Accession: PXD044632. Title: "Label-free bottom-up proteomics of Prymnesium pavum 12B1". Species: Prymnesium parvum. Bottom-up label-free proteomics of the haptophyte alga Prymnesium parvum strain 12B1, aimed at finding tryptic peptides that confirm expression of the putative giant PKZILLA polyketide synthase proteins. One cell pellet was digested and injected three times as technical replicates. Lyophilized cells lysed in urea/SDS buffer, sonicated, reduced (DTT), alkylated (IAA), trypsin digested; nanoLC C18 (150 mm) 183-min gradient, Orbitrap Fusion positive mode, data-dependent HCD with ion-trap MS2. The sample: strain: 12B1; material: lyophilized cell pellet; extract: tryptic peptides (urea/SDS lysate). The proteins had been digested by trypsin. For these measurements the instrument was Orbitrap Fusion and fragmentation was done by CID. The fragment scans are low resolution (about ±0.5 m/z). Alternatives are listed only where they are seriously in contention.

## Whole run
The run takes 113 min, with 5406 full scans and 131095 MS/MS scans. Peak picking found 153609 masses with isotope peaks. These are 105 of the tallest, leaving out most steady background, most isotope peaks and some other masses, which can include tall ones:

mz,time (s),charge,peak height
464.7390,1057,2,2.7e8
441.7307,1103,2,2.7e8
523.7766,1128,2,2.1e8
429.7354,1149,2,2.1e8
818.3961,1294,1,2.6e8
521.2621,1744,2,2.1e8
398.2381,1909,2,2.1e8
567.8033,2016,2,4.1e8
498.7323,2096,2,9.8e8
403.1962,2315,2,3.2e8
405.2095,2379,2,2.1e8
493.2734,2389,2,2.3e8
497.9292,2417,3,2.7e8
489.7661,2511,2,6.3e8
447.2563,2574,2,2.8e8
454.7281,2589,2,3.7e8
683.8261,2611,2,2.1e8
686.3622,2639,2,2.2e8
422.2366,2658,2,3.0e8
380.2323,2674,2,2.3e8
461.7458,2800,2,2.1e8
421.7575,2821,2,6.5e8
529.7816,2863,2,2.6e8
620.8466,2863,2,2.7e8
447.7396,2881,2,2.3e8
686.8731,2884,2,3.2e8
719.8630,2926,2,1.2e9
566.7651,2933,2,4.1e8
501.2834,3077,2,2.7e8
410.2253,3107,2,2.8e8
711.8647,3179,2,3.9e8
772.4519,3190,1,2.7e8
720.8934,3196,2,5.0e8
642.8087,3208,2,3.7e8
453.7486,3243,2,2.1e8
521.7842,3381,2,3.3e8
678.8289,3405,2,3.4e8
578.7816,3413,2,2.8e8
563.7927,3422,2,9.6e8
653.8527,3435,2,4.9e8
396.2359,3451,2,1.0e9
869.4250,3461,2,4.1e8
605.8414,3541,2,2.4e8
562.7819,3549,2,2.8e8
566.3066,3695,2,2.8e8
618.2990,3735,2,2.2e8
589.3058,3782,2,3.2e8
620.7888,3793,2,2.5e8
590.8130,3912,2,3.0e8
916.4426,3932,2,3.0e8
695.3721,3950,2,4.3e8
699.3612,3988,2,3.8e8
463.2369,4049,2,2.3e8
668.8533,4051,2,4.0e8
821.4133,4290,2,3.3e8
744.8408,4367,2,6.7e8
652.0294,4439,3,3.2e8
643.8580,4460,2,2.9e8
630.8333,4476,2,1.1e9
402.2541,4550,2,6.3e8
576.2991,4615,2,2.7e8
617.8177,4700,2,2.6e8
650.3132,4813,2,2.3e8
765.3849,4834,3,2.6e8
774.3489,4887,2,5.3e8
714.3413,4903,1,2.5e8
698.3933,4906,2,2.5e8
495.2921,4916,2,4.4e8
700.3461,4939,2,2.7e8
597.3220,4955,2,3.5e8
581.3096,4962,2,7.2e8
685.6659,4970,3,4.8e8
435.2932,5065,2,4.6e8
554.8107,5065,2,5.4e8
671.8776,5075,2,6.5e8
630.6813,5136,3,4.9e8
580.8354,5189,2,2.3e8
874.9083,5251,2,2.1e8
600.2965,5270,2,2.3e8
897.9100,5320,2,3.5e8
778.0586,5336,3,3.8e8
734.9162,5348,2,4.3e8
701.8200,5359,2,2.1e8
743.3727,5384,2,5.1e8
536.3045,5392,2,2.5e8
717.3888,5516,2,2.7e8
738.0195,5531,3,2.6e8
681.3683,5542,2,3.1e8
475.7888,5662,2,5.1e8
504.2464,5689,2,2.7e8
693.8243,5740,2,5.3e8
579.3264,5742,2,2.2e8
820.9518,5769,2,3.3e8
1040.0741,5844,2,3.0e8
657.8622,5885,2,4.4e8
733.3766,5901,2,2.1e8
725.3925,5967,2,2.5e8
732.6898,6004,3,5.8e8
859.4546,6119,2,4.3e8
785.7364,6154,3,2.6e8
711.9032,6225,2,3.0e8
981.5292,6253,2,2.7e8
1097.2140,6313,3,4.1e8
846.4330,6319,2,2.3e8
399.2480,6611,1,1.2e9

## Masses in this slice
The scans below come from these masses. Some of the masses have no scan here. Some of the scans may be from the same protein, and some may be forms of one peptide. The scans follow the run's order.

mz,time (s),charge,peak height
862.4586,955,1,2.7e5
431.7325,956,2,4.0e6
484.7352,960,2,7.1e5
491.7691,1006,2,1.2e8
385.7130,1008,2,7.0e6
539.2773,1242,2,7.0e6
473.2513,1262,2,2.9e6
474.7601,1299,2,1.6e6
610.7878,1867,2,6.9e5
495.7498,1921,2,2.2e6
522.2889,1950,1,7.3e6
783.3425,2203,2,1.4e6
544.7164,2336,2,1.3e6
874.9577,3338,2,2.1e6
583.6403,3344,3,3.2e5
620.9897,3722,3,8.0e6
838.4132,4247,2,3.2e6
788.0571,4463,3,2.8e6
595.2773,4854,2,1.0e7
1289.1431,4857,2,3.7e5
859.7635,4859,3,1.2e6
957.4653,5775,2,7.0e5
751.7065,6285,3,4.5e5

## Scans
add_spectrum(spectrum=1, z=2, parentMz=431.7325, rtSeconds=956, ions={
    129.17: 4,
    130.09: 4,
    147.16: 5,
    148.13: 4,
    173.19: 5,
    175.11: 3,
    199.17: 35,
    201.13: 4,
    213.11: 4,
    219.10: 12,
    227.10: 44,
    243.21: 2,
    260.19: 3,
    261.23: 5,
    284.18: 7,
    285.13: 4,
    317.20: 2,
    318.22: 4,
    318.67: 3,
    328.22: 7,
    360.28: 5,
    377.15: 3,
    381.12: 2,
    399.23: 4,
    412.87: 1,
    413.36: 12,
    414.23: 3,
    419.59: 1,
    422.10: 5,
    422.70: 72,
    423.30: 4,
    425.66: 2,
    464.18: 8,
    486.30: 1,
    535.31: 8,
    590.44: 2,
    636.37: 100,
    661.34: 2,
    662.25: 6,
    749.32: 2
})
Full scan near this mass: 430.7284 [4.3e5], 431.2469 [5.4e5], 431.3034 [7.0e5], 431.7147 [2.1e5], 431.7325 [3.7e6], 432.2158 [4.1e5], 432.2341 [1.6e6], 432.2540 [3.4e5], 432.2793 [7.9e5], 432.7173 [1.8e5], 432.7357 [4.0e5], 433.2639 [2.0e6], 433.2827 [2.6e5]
Interpreted peaks: y1 = 175.11; y3 = 377.15; y4 = 464.18; y5 = 535.31; y6 = 636.37; y6^2 = 318.67; y7 = 749.32; b2 = 227.10; b3 = 328.22; b4 = 399.23; b5 = 486.30; a2 = 199.17; p-H2O^2 = 422.70
Candidate peptides:
#1 IITASSDR, very strong, 99%

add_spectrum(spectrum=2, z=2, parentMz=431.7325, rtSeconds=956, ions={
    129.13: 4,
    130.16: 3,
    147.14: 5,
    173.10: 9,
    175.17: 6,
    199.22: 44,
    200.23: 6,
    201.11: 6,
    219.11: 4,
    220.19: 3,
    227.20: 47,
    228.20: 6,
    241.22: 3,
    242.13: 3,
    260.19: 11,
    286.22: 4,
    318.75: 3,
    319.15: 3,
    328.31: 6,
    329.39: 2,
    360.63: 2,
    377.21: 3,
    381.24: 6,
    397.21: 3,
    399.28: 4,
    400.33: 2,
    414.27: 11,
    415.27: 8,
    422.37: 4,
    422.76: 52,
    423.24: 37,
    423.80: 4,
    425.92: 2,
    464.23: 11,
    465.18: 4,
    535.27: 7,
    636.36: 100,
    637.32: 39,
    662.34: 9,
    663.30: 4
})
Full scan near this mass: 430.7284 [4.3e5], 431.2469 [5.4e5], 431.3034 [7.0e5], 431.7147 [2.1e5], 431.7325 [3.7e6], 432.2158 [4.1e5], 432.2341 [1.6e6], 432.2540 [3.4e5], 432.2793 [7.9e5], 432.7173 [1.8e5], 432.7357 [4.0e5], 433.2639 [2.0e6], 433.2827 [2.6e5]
The same precursor as scan 1 and at about the same time. The peaks in common include that scan's b3, b4, y1, y3, y4, y5, y6 and y6^2.
Interpreted peaks: y1 = 175.17; y3 = 377.21; y4 = 464.23; y5 = 535.27; y6 = 636.36; y6^2 = 318.75; b2 = 227.20; b3 = 328.31; b4 = 399.28; b4-H2O = 381.24; a2 = 199.22; p-H2O^2 = 422.76; y4 iso1 = 465.18; y6 iso1 = 637.32
Candidate peptides:
#1 IITASSDR, very strong, 98%

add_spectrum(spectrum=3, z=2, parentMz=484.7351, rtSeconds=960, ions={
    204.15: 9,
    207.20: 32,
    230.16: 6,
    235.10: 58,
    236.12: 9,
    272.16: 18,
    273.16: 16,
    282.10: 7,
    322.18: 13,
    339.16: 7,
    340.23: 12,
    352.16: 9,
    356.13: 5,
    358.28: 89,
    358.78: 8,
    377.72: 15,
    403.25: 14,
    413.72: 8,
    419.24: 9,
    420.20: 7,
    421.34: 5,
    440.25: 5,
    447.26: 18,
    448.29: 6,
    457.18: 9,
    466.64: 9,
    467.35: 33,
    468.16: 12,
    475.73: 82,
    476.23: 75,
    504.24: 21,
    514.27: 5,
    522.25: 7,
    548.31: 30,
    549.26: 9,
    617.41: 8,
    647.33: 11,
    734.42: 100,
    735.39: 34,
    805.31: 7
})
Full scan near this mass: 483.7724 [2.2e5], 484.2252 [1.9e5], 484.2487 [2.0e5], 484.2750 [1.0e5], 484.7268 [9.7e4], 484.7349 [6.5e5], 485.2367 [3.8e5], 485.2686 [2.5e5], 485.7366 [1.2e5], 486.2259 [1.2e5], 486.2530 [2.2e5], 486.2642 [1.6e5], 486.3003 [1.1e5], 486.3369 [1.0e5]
Interpreted peaks: y4 = 447.26; y5 = 548.31; y6 = 647.33; y7 = 734.42; b2 = 235.10; b3 = 322.18; b5 = 522.25; y7-H2O^2 = 358.78; b5-H2O = 504.24; a2 = 207.20; b4-H2O or y8^2 = 403.25; p-H2O^2 = 475.73; y4 iso1 = 448.29; y5 iso1 = 549.26; y7 iso1 = 735.39
Candidate peptides:
#1 YASVTGNEK, very strong, 99%

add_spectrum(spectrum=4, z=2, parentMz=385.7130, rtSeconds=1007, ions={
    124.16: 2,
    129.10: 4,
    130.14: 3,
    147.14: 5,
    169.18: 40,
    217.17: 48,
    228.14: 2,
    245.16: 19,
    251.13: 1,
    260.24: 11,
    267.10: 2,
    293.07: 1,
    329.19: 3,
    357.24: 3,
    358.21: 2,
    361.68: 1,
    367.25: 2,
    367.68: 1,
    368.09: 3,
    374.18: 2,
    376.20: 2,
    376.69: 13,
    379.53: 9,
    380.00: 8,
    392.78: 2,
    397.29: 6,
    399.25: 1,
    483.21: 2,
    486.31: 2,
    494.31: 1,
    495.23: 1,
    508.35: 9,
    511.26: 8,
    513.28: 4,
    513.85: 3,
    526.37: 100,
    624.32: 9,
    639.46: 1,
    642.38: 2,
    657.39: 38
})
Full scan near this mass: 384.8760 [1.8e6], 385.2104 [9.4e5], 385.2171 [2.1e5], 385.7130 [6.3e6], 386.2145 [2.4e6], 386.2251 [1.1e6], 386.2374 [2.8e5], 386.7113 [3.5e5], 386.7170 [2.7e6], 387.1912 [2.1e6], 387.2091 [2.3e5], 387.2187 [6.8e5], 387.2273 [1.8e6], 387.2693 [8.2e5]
Interpreted peaks: -
Candidate peptides: unknown

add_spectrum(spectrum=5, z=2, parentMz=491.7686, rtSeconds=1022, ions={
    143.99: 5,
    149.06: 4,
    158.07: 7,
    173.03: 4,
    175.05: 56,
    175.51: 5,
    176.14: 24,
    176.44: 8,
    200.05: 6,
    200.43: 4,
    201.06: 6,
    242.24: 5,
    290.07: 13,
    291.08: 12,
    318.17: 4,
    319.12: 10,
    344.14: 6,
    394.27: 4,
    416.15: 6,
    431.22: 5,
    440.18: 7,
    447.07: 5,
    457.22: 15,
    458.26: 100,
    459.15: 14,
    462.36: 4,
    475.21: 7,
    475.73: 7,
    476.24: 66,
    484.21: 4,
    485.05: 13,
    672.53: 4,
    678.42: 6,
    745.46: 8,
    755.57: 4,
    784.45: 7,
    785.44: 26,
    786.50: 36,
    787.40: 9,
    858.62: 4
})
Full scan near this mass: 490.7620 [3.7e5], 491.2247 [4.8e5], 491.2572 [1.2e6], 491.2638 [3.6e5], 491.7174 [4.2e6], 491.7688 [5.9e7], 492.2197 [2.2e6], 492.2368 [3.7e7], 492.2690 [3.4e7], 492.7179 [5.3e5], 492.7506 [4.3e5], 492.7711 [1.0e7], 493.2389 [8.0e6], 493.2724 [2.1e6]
Interpreted peaks: -
Candidate peptides: unidentified

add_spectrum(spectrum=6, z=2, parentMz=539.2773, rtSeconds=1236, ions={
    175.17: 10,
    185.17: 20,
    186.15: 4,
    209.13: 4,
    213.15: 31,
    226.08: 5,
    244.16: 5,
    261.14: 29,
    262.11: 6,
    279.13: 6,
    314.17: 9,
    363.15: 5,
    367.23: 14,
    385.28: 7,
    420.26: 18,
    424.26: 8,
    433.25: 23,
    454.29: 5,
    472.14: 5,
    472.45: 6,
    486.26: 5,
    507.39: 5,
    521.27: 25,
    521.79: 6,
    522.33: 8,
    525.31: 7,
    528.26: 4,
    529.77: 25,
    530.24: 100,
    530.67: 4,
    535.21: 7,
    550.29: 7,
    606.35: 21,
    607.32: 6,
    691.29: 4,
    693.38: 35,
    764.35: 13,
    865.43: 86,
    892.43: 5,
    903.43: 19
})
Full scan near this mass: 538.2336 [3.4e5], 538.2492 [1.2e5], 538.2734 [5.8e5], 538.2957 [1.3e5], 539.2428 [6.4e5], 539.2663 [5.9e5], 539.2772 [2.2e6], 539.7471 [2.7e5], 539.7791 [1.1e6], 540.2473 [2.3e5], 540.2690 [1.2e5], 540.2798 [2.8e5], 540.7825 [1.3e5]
Interpreted peaks: y1 = 175.17; y2 = 262.11; y3 = 363.15; y4 = 420.26; y5 = 535.21; y6 = 606.35; y7 = 693.38; y8 = 764.35; y9 = 865.43; y9^2 = 433.25; b2 = 213.15; b3 = 314.17; b4 = 385.28; b5 = 472.14; b10 = 903.43; y2-H2O = 244.16; b4-H2O = 367.23; b5-H2O = 454.29; b6-H2O = 525.31; a2 = 185.17; p-H2O^2 = 530.24; y6 iso1 = 607.32
Candidate peptides:
#1 LVTASADGTSR, very strong, 99%

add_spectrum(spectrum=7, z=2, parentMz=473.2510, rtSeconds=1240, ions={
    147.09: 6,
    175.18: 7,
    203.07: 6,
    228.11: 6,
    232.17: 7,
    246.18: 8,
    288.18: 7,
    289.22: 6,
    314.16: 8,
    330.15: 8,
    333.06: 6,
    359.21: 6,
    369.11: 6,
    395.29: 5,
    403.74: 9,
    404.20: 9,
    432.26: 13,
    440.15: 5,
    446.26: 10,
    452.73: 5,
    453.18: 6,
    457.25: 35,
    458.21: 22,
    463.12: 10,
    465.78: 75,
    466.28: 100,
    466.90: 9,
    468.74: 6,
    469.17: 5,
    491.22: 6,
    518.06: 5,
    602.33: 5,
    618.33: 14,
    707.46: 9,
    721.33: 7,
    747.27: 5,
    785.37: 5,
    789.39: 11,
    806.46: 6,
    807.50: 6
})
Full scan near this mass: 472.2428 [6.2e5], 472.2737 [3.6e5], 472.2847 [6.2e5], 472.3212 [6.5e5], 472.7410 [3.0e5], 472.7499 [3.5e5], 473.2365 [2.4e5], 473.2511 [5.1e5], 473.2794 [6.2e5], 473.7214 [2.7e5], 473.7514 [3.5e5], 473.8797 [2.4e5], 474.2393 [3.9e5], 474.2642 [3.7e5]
Interpreted peaks: y1 = 175.18; y2 = 288.18; y4 = 432.26; y6 = 618.33
Candidate peptides:
#1 VDLGEGSLR, moderate, 80%

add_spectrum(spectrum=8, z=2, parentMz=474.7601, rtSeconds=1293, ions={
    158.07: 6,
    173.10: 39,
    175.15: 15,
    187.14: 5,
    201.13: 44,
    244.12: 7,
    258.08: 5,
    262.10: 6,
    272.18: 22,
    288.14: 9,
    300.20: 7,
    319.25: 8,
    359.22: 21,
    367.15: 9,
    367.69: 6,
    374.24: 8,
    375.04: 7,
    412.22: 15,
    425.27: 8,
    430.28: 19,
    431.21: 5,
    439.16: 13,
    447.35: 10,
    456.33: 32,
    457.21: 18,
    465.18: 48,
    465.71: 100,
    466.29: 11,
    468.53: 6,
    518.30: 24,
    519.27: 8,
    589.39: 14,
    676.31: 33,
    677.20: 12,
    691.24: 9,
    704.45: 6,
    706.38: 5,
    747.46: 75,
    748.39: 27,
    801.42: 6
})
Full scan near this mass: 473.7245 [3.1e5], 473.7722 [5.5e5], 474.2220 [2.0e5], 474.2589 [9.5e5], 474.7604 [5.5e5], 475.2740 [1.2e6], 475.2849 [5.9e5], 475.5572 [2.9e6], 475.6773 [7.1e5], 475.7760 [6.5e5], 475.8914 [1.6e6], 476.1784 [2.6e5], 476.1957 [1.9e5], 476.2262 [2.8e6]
Interpreted peaks: y3 = 319.25; y4 = 447.35; y5 = 518.30; y6 = 589.39; y7 = 676.31; y8 = 747.46; y8^2 = 374.24; b2 = 201.13; b3 = 272.18; b4 = 359.22; b5 = 430.28; b9 = 801.42; b5-H2O = 412.22; a2 = 173.10; a3 = 244.12; p-H2O^2 = 465.71; b5 iso1 = 431.21; y5 iso1 = 519.27; y7 iso1 = 677.20; y8 iso1 = 748.39
Candidate peptides:
#1 SLASAAQTAK selected as M+1, strong, 90%

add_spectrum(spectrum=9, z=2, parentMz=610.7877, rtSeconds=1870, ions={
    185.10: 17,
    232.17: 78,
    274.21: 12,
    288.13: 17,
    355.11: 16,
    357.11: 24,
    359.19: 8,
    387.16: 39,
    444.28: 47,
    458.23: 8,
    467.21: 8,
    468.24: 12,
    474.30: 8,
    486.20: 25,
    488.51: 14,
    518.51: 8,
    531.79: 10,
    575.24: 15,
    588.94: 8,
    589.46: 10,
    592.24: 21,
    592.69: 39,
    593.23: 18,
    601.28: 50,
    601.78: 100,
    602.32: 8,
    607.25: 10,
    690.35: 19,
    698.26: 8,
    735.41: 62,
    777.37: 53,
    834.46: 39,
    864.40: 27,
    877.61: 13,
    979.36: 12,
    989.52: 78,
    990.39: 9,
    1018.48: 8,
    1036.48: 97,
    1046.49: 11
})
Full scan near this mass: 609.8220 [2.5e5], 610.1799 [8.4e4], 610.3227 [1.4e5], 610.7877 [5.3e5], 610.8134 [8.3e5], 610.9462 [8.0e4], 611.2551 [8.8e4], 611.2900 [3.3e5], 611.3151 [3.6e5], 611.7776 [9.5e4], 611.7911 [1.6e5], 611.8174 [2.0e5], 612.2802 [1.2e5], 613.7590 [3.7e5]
Interpreted peaks: y2 = 274.21; y4 = 474.30; y5 = 589.46; y6 = 690.35; y7 = 777.37; y8 = 864.40; y9 = 979.36; y10 = 1036.48; y11^2 = 575.24; b2 = 185.10; b4 = 357.11; b5 = 444.28; b11 = 1046.49; p-H2O^2 = 601.78
Candidate peptides:
#1 AIGDSSTDEAVR, very strong, 99%

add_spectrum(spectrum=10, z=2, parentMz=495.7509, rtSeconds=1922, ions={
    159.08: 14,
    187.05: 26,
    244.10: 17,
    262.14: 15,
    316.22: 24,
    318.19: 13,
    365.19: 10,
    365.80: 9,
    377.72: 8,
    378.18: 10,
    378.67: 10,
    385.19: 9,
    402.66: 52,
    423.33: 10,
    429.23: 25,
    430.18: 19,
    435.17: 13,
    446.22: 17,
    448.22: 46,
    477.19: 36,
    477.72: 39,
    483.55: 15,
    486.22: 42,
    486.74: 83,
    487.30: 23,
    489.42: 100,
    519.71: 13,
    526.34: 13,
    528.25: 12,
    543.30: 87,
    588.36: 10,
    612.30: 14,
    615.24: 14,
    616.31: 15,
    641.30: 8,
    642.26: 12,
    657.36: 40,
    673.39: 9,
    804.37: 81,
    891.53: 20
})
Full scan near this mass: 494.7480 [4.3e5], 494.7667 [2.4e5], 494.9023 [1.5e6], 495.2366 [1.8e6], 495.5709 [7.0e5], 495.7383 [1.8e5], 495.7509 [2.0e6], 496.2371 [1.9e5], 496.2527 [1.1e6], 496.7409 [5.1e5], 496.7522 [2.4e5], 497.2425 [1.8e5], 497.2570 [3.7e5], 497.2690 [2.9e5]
Interpreted peaks: y3 = 318.19; y4 = 446.22; y5 = 543.30; y6 = 657.36; y7 = 804.37; y7^2 = 402.66; y8 = 891.53; b2 = 187.05; b4 = 448.22; b6 = 673.39; y2-NH3 = 244.10; y4-NH3 = 429.23; b3-H2O = 316.22; b5-NH3 = 528.25; a2 = 159.08; p-H2O^2 = 486.74
Candidate peptides:
#1 VSFNPQGNK, very strong, 99%

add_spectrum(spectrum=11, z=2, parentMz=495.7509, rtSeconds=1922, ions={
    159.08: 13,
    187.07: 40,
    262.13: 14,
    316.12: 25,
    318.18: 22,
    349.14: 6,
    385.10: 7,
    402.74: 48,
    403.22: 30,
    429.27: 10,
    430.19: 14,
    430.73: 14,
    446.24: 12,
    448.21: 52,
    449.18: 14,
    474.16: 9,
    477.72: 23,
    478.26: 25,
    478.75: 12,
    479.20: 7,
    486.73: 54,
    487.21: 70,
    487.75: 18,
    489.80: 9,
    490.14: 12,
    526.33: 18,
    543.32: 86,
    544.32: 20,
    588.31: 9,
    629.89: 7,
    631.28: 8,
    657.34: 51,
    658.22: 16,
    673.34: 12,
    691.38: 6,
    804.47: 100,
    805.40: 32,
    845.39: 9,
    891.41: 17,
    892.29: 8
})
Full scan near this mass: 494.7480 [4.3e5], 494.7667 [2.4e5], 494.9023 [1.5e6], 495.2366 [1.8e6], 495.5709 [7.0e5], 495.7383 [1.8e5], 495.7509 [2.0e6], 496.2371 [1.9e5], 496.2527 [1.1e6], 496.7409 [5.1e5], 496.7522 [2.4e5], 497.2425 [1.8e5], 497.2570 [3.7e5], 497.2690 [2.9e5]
The same precursor as scan 10 and at about the same time. Shared peaks include scan 10's b6, y3, y4, y5, y6, y7, y7^2 and y8.
Interpreted peaks: y3 = 318.18; y4 = 446.24; y5 = 543.32; y6 = 657.34; y7 = 804.47; y7^2 = 402.74; y8 = 891.41; b2 = 187.07; b4 = 448.21; b6 = 673.34; y4-NH3 = 429.27; y5-NH3 = 526.33; b3-H2O = 316.12; b4-H2O = 430.19; a2 = 159.08; p-H2O^2 = 487.21; b4 iso1 = 449.18; y5 iso1 = 544.32; y6 iso1 = 658.22; y7 iso1 = 805.40; y8 iso1 = 892.29
Candidate peptides:
#1 VSFNPQGNK, very strong, 99%

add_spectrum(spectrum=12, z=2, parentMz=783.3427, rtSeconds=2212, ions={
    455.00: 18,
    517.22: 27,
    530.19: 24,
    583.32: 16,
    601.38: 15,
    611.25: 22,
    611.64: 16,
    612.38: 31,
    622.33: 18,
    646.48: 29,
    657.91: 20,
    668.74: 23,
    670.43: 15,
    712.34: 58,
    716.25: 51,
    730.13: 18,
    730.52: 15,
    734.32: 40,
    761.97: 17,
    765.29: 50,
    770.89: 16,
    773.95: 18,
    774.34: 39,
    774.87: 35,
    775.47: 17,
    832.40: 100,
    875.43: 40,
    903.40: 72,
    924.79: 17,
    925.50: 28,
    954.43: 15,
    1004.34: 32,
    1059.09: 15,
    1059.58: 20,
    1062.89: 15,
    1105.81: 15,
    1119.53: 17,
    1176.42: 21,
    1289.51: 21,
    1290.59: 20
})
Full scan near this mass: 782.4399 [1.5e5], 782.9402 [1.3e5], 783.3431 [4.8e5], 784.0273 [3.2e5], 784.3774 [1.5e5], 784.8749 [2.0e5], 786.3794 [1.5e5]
Interpreted peaks: y5 = 517.22; y6 = 646.48; y8 = 832.40; y9 = 903.40; y10 = 1004.34; y11 = 1119.53; y12 = 1176.42; y13^2 = 668.74; y14^2 = 712.34; b8 = 734.32; b8-H2O = 716.25; p-H2O^2 = 774.34
Candidate peptides:
#1 AASC[+57.0215]GDTAGEEGALTR, very strong, 99%

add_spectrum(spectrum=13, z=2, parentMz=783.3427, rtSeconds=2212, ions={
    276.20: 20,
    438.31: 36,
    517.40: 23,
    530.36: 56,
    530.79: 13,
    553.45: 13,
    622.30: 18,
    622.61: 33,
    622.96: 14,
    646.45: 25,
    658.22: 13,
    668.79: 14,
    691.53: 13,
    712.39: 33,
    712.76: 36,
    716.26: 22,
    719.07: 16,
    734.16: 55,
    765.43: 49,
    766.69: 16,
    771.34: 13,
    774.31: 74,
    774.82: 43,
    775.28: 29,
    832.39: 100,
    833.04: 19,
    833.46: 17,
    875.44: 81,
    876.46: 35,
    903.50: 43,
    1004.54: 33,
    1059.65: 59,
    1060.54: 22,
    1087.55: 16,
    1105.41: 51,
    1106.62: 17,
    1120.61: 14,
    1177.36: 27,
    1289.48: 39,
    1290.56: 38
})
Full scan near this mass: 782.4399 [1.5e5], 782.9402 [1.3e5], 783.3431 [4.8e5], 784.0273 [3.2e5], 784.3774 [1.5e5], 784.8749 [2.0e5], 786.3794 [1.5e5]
The same precursor as scan 12 and at about the same time. The peaks in common include scan 12's b8, y5, y6, y8, y9, y10, y13^2 and y14^2.
Interpreted peaks: y2 = 276.20; y5 = 517.40; y6 = 646.45; y8 = 832.39; y9 = 903.50; y10 = 1004.54; y13^2 = 668.79; y14^2 = 712.76; b8 = 734.16; b13 = 1177.36; b8-H2O = 716.26; p-H2O^2 = 774.31
Candidate peptides:
#1 AASC[+57.0215]GDTAGEEGALTR, very strong, 99%

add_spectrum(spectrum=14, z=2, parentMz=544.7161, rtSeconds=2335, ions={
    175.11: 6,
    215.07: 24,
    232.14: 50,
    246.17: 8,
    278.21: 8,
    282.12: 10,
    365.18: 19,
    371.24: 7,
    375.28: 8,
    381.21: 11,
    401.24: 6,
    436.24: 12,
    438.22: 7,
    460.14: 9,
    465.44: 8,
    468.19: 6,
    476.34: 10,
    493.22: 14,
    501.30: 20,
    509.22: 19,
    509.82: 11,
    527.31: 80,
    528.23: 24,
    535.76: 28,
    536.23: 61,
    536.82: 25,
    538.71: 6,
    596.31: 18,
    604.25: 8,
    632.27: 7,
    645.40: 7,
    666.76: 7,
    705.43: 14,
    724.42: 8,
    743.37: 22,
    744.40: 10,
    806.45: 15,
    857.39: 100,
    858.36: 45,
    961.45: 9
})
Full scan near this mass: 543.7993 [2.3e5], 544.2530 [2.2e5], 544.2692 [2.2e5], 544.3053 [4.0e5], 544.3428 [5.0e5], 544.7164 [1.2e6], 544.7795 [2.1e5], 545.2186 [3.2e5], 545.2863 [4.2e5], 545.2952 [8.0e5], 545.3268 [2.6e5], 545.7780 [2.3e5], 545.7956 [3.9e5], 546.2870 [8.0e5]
Interpreted peaks: y2 = 278.21; y3 = 365.18; y4 = 436.24; y5 = 596.31; y6 = 743.37; y7 = 857.39; y8^2 = 509.22; b2 = 232.14; b4 = 493.22; b6 = 724.42; b2-NH3 = 215.07; p-H2O^2 = 535.76; y6 iso1 = 744.40; y7 iso1 = 858.36
Candidate peptides:
#1 AC[+57.0215]NFC[+57.0215]ASMK, very strong, 99%

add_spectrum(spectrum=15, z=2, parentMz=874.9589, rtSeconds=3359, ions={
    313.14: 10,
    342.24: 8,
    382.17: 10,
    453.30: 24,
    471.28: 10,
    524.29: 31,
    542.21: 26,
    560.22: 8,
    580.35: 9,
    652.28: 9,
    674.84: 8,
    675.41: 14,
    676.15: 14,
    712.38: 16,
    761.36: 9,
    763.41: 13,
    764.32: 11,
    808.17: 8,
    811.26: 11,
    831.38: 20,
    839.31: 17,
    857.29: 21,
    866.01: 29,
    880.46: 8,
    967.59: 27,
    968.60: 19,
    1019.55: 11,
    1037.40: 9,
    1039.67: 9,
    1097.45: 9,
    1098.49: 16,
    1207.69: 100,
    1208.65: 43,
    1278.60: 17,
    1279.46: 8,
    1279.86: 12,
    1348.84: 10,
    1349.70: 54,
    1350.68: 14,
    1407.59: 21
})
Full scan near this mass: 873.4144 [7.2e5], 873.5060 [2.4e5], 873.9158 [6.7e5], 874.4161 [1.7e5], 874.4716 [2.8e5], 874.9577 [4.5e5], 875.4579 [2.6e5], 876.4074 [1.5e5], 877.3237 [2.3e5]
Interpreted peaks: y8 = 712.38; y10 = 880.46; y13 = 1207.69; y14 = 1278.60; y15 = 1349.70; y15^2 = 675.41; b4 = 313.14; b6 = 471.28; b7 = 542.21; b12 = 1037.40; b5-H2O = 382.17; b6-H2O = 453.30; b7-H2O = 524.29; b12-H2O = 1019.55; p-H2O^2 = 866.01; y13 iso1 = 1208.65; y14 iso1 = 1279.46; y15 iso1 = 1350.68
Candidate peptides:
#1 AGLASAAPETPAAAASPAPK, strong, 90%

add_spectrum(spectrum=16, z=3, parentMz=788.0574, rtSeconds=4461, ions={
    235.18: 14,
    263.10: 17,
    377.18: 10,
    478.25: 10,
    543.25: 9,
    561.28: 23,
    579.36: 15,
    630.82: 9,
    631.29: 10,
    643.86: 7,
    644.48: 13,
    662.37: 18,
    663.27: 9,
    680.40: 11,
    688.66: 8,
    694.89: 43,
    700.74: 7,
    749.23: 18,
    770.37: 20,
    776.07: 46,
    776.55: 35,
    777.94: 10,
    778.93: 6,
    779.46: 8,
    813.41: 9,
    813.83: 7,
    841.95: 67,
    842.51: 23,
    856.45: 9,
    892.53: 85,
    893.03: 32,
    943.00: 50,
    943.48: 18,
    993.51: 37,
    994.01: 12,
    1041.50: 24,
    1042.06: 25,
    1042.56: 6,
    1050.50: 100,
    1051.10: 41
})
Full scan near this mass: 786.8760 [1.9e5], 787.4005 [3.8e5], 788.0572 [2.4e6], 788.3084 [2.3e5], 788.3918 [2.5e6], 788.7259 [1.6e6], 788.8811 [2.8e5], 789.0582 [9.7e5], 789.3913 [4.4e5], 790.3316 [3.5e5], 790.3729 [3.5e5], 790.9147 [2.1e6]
Interpreted peaks: y6 = 662.37; y8 = 856.45; y14^2 = 777.94; y15^2 = 813.41; y16^2 = 841.95; y17^2 = 892.53; y18^2 = 943.00; y19^2 = 993.51; y20^2 = 1050.50; y20^3 = 700.74; b2 = 263.10; b3 = 377.18; b4 = 478.25; b5 = 579.36; b6 = 680.40; y20-H2O^2 = 1041.50; b5-H2O = 561.28; a2 = 235.18; y6 iso1 = 663.27
Candidate peptides:
#1 VYNTTTGAC[+57.0215]QAILIGHEGEISK, strong, 90%

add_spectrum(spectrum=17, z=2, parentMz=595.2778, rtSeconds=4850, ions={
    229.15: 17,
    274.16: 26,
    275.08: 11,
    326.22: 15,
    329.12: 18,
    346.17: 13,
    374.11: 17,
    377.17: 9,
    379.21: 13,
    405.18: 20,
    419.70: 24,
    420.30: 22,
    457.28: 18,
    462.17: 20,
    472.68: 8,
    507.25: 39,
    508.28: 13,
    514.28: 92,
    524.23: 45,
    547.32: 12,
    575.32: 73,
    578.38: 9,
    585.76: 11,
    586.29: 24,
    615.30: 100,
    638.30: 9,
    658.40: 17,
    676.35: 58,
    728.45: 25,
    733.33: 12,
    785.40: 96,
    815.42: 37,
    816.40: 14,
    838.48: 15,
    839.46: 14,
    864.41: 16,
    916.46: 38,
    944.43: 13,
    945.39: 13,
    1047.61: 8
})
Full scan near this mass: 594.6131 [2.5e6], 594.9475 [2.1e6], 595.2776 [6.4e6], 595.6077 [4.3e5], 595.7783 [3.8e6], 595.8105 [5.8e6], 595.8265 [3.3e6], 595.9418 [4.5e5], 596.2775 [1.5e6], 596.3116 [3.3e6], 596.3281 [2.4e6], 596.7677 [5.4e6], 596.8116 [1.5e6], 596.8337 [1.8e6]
Interpreted peaks: y3 = 326.22; y4 = 457.28; y5 = 514.28; y6 = 615.30; y7 = 728.45; y8 = 785.40; y9 = 916.46; y10 = 1047.61; y10^2 = 524.23; b3 = 274.16; b4 = 405.18; b5 = 462.17; b6 = 575.32; b7 = 676.35; b8 = 733.33; b9 = 864.41; b7-H2O = 658.40; b10-H2O = 945.39; a4 = 377.17; a6 = 547.32; p-H2O^2 = 586.29
Candidate peptides:
#1 AAMMGITGMVAH, very strong, 99%

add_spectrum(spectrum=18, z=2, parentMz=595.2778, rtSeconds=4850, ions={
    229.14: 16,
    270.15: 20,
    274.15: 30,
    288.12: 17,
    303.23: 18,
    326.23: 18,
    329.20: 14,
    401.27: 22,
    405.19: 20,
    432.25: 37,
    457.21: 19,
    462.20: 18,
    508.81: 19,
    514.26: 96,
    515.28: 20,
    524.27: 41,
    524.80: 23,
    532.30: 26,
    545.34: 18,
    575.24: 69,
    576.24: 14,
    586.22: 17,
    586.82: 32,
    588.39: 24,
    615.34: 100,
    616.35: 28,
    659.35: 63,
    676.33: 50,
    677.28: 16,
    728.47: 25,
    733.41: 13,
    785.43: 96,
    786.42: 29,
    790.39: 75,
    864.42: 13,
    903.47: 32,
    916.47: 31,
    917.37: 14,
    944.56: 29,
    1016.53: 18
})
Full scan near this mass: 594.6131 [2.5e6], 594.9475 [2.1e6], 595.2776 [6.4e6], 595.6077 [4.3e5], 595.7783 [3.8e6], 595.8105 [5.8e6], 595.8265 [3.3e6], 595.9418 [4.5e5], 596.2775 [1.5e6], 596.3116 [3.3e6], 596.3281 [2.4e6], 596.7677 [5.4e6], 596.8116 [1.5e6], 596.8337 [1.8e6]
The same precursor as scan 17 and at about the same time. Shared peaks include scan 17's y3, y4, y5, y6, y7, y8, y9 and y10^2.
Interpreted peaks: y3 = 326.23; y4 = 457.21; y5 = 514.26; y6 = 615.34; y7 = 728.47; y8 = 785.43; y9 = 916.47; y10^2 = 524.27; b3 = 274.15; b4 = 405.19; b5 = 462.20; b6 = 575.24; b7 = 676.33; b8 = 733.41; b9 = 864.42; b11-H2O = 1016.53; p-H2O^2 = 586.22; y5 iso1 = 515.28; b6 iso1 = 576.24; y6 iso1 = 616.35; b7 iso1 = 677.28; y8 iso1 = 786.42; y9 iso1 = 917.37
Candidate peptides:
#1 AAMMGITGMVAH, very strong, 99%

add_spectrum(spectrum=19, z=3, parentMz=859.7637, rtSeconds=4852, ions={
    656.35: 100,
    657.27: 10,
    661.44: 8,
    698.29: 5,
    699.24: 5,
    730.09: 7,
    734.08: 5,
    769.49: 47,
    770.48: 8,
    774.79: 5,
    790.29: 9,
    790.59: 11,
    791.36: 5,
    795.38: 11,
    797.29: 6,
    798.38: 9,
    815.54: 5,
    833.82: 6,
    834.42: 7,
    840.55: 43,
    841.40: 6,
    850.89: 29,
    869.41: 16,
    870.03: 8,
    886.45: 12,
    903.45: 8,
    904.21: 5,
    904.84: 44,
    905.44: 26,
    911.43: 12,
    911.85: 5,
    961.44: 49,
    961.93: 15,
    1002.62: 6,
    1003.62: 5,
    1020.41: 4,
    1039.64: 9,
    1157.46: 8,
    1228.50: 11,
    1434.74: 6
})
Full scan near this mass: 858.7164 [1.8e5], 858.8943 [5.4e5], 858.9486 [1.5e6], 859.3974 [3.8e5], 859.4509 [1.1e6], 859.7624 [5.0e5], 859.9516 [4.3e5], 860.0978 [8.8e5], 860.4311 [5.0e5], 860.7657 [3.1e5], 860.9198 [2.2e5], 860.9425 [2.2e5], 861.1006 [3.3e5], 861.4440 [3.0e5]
Interpreted peaks: y8 = 656.35; y9 = 769.49; y10 = 840.55; y11 = 911.43; y13 = 1039.64; b9 = 730.09; b11 = 886.45; b14 = 1157.46; b15 = 1228.50; b20^2 = 798.38; b21^2 = 833.82; b22^2 = 869.41; b23^2 = 904.84; b24^2 = 961.44; y8 iso1 = 657.27; y9 iso1 = 770.48; y10 iso1 = 841.40
Candidate peptides:
#1 SAEGGADAAGVAEAAPAAAGAAALPAAGAAAK, strong, 90%

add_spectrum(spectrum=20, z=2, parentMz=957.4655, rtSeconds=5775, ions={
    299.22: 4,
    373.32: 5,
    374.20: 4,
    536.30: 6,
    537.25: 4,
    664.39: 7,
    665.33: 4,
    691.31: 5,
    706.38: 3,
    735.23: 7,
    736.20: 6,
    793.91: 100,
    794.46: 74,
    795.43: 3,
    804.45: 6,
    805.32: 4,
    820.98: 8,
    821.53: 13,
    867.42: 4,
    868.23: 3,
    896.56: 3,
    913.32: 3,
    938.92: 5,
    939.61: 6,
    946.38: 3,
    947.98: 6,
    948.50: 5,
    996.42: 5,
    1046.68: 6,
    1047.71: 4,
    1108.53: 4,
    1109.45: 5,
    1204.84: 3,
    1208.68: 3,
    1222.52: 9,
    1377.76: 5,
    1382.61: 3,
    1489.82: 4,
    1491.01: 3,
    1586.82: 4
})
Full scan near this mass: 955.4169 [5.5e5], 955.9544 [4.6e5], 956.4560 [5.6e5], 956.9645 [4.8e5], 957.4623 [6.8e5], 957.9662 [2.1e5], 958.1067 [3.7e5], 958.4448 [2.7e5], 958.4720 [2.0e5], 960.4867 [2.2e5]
Interpreted peaks: y7 = 867.42; y8 = 996.42; y9 = 1109.45; y10 = 1222.52; y13 = 1489.82; y14 = 1586.82; y14^2 = 793.91; b6 = 691.31; b7 = 804.45; b9 = 1046.68; a2 = 299.22; p-H2O^2 = 947.98; b7 iso1 = 805.32; y7 iso1 = 868.23; b9 iso1 = 1047.71; y13 iso1 = 1491.01
Candidate peptides:
#1 YYPPGIILEYEQNGEK selected as M+1, strong, 90%

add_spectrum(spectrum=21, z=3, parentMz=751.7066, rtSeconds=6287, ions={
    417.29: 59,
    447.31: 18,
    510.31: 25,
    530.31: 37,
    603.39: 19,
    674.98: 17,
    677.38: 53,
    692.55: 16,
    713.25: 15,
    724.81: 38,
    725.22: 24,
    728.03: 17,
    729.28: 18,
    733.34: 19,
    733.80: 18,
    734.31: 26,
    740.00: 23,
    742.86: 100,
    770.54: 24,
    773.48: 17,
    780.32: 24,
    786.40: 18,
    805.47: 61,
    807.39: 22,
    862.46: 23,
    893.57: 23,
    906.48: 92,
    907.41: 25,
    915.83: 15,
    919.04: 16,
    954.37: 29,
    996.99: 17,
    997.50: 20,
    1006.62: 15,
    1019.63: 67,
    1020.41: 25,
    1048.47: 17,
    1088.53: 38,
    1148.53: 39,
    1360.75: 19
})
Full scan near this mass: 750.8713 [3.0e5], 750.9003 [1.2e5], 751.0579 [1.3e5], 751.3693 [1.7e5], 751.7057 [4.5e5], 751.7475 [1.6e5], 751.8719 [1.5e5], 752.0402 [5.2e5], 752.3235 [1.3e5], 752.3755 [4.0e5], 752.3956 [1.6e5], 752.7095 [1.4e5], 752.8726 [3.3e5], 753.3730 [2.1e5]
Interpreted peaks: -
Candidate peptides: unassigned

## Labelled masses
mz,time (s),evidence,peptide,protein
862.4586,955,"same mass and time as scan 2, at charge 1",IITASSDR,Dynein assembly factor with WD repeat domains 1 (A0AB34IC54)
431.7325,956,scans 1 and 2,IITASSDR,Dynein assembly factor with WD repeat domains 1 (A0AB34IC54)
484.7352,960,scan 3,YASVTGNEK,Ycf49-like protein (A0AB34J3F6)
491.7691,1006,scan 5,unknown,-
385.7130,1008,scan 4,unknown,-
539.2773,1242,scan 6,LVTASADGTSR,Dynein assembly factor with WD repeat domains 1 (A0AB34IC54)
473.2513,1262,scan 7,VDLGEGSLR (uncertain),-
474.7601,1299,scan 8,SLASAAQTAK selected as M+1,-
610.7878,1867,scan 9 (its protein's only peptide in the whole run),AIGDSSTDEAVR,Cytochrome b561 domain-containing protein (A0AB34JJ12) (rests on one peptide)
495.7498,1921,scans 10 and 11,VSFNPQGNK,Dynein assembly factor with WD repeat domains 1 (A0AB34IC54)
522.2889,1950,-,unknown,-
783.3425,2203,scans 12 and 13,AASC[+57.0215]GDTAGEEGALTR,Ycf49-like protein (A0AB34J3F6)
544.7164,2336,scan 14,AC[+57.0215]NFC[+57.0215]ASMK,CRC domain-containing protein (A0AB34JU68)
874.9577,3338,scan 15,AGLASAAPETPAAAASPAPK,CRC domain-containing protein (A0AB34JU68)
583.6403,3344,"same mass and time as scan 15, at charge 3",AGLASAAPETPAAAASPAPK,CRC domain-containing protein (A0AB34JU68)
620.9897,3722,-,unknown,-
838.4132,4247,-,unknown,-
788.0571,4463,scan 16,VYNTTTGAC[+57.0215]QAILIGHEGEISK,Dynein assembly factor with WD repeat domains 1 (A0AB34IC54)
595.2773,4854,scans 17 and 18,AAMMGITGMVAH,Uncharacterized protein (A0AB34JEX7)
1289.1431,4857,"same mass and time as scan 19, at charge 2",SAEGGADAAGVAEAAPAAAGAAALPAAGAAAK,CRC domain-containing protein (A0AB34JU68)
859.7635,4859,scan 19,SAEGGADAAGVAEAAPAAAGAAALPAAGAAAK,CRC domain-containing protein (A0AB34JU68)
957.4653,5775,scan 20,YYPPGIILEYEQNGEK selected as M+1,Dynein assembly factor with WD repeat domains 1 (A0AB34IC54)
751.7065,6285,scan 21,unknown,-

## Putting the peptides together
- Scans 1, 2, 6, 10, 11, 16 and 20: 5 peptides of Dynein assembly factor with WD repeat domains 1 (AB1Y20_016701, A0AB34IC54). These scans cover residues 23-38 and 331-380 of its 429 residues.
- Scans 3, 12 and 13: 2 peptides of Ycf49-like protein (AB1Y20_005894, A0AB34J3F6). These scans cover residues 155-170 and 250-258 of its 419 residues.
- Scans 14, 15 and 19: 3 peptides of CRC domain-containing protein (AB1Y20_020690, A0AB34JU68). These scans cover residues 654-682 and 687-718 of its 917 residues.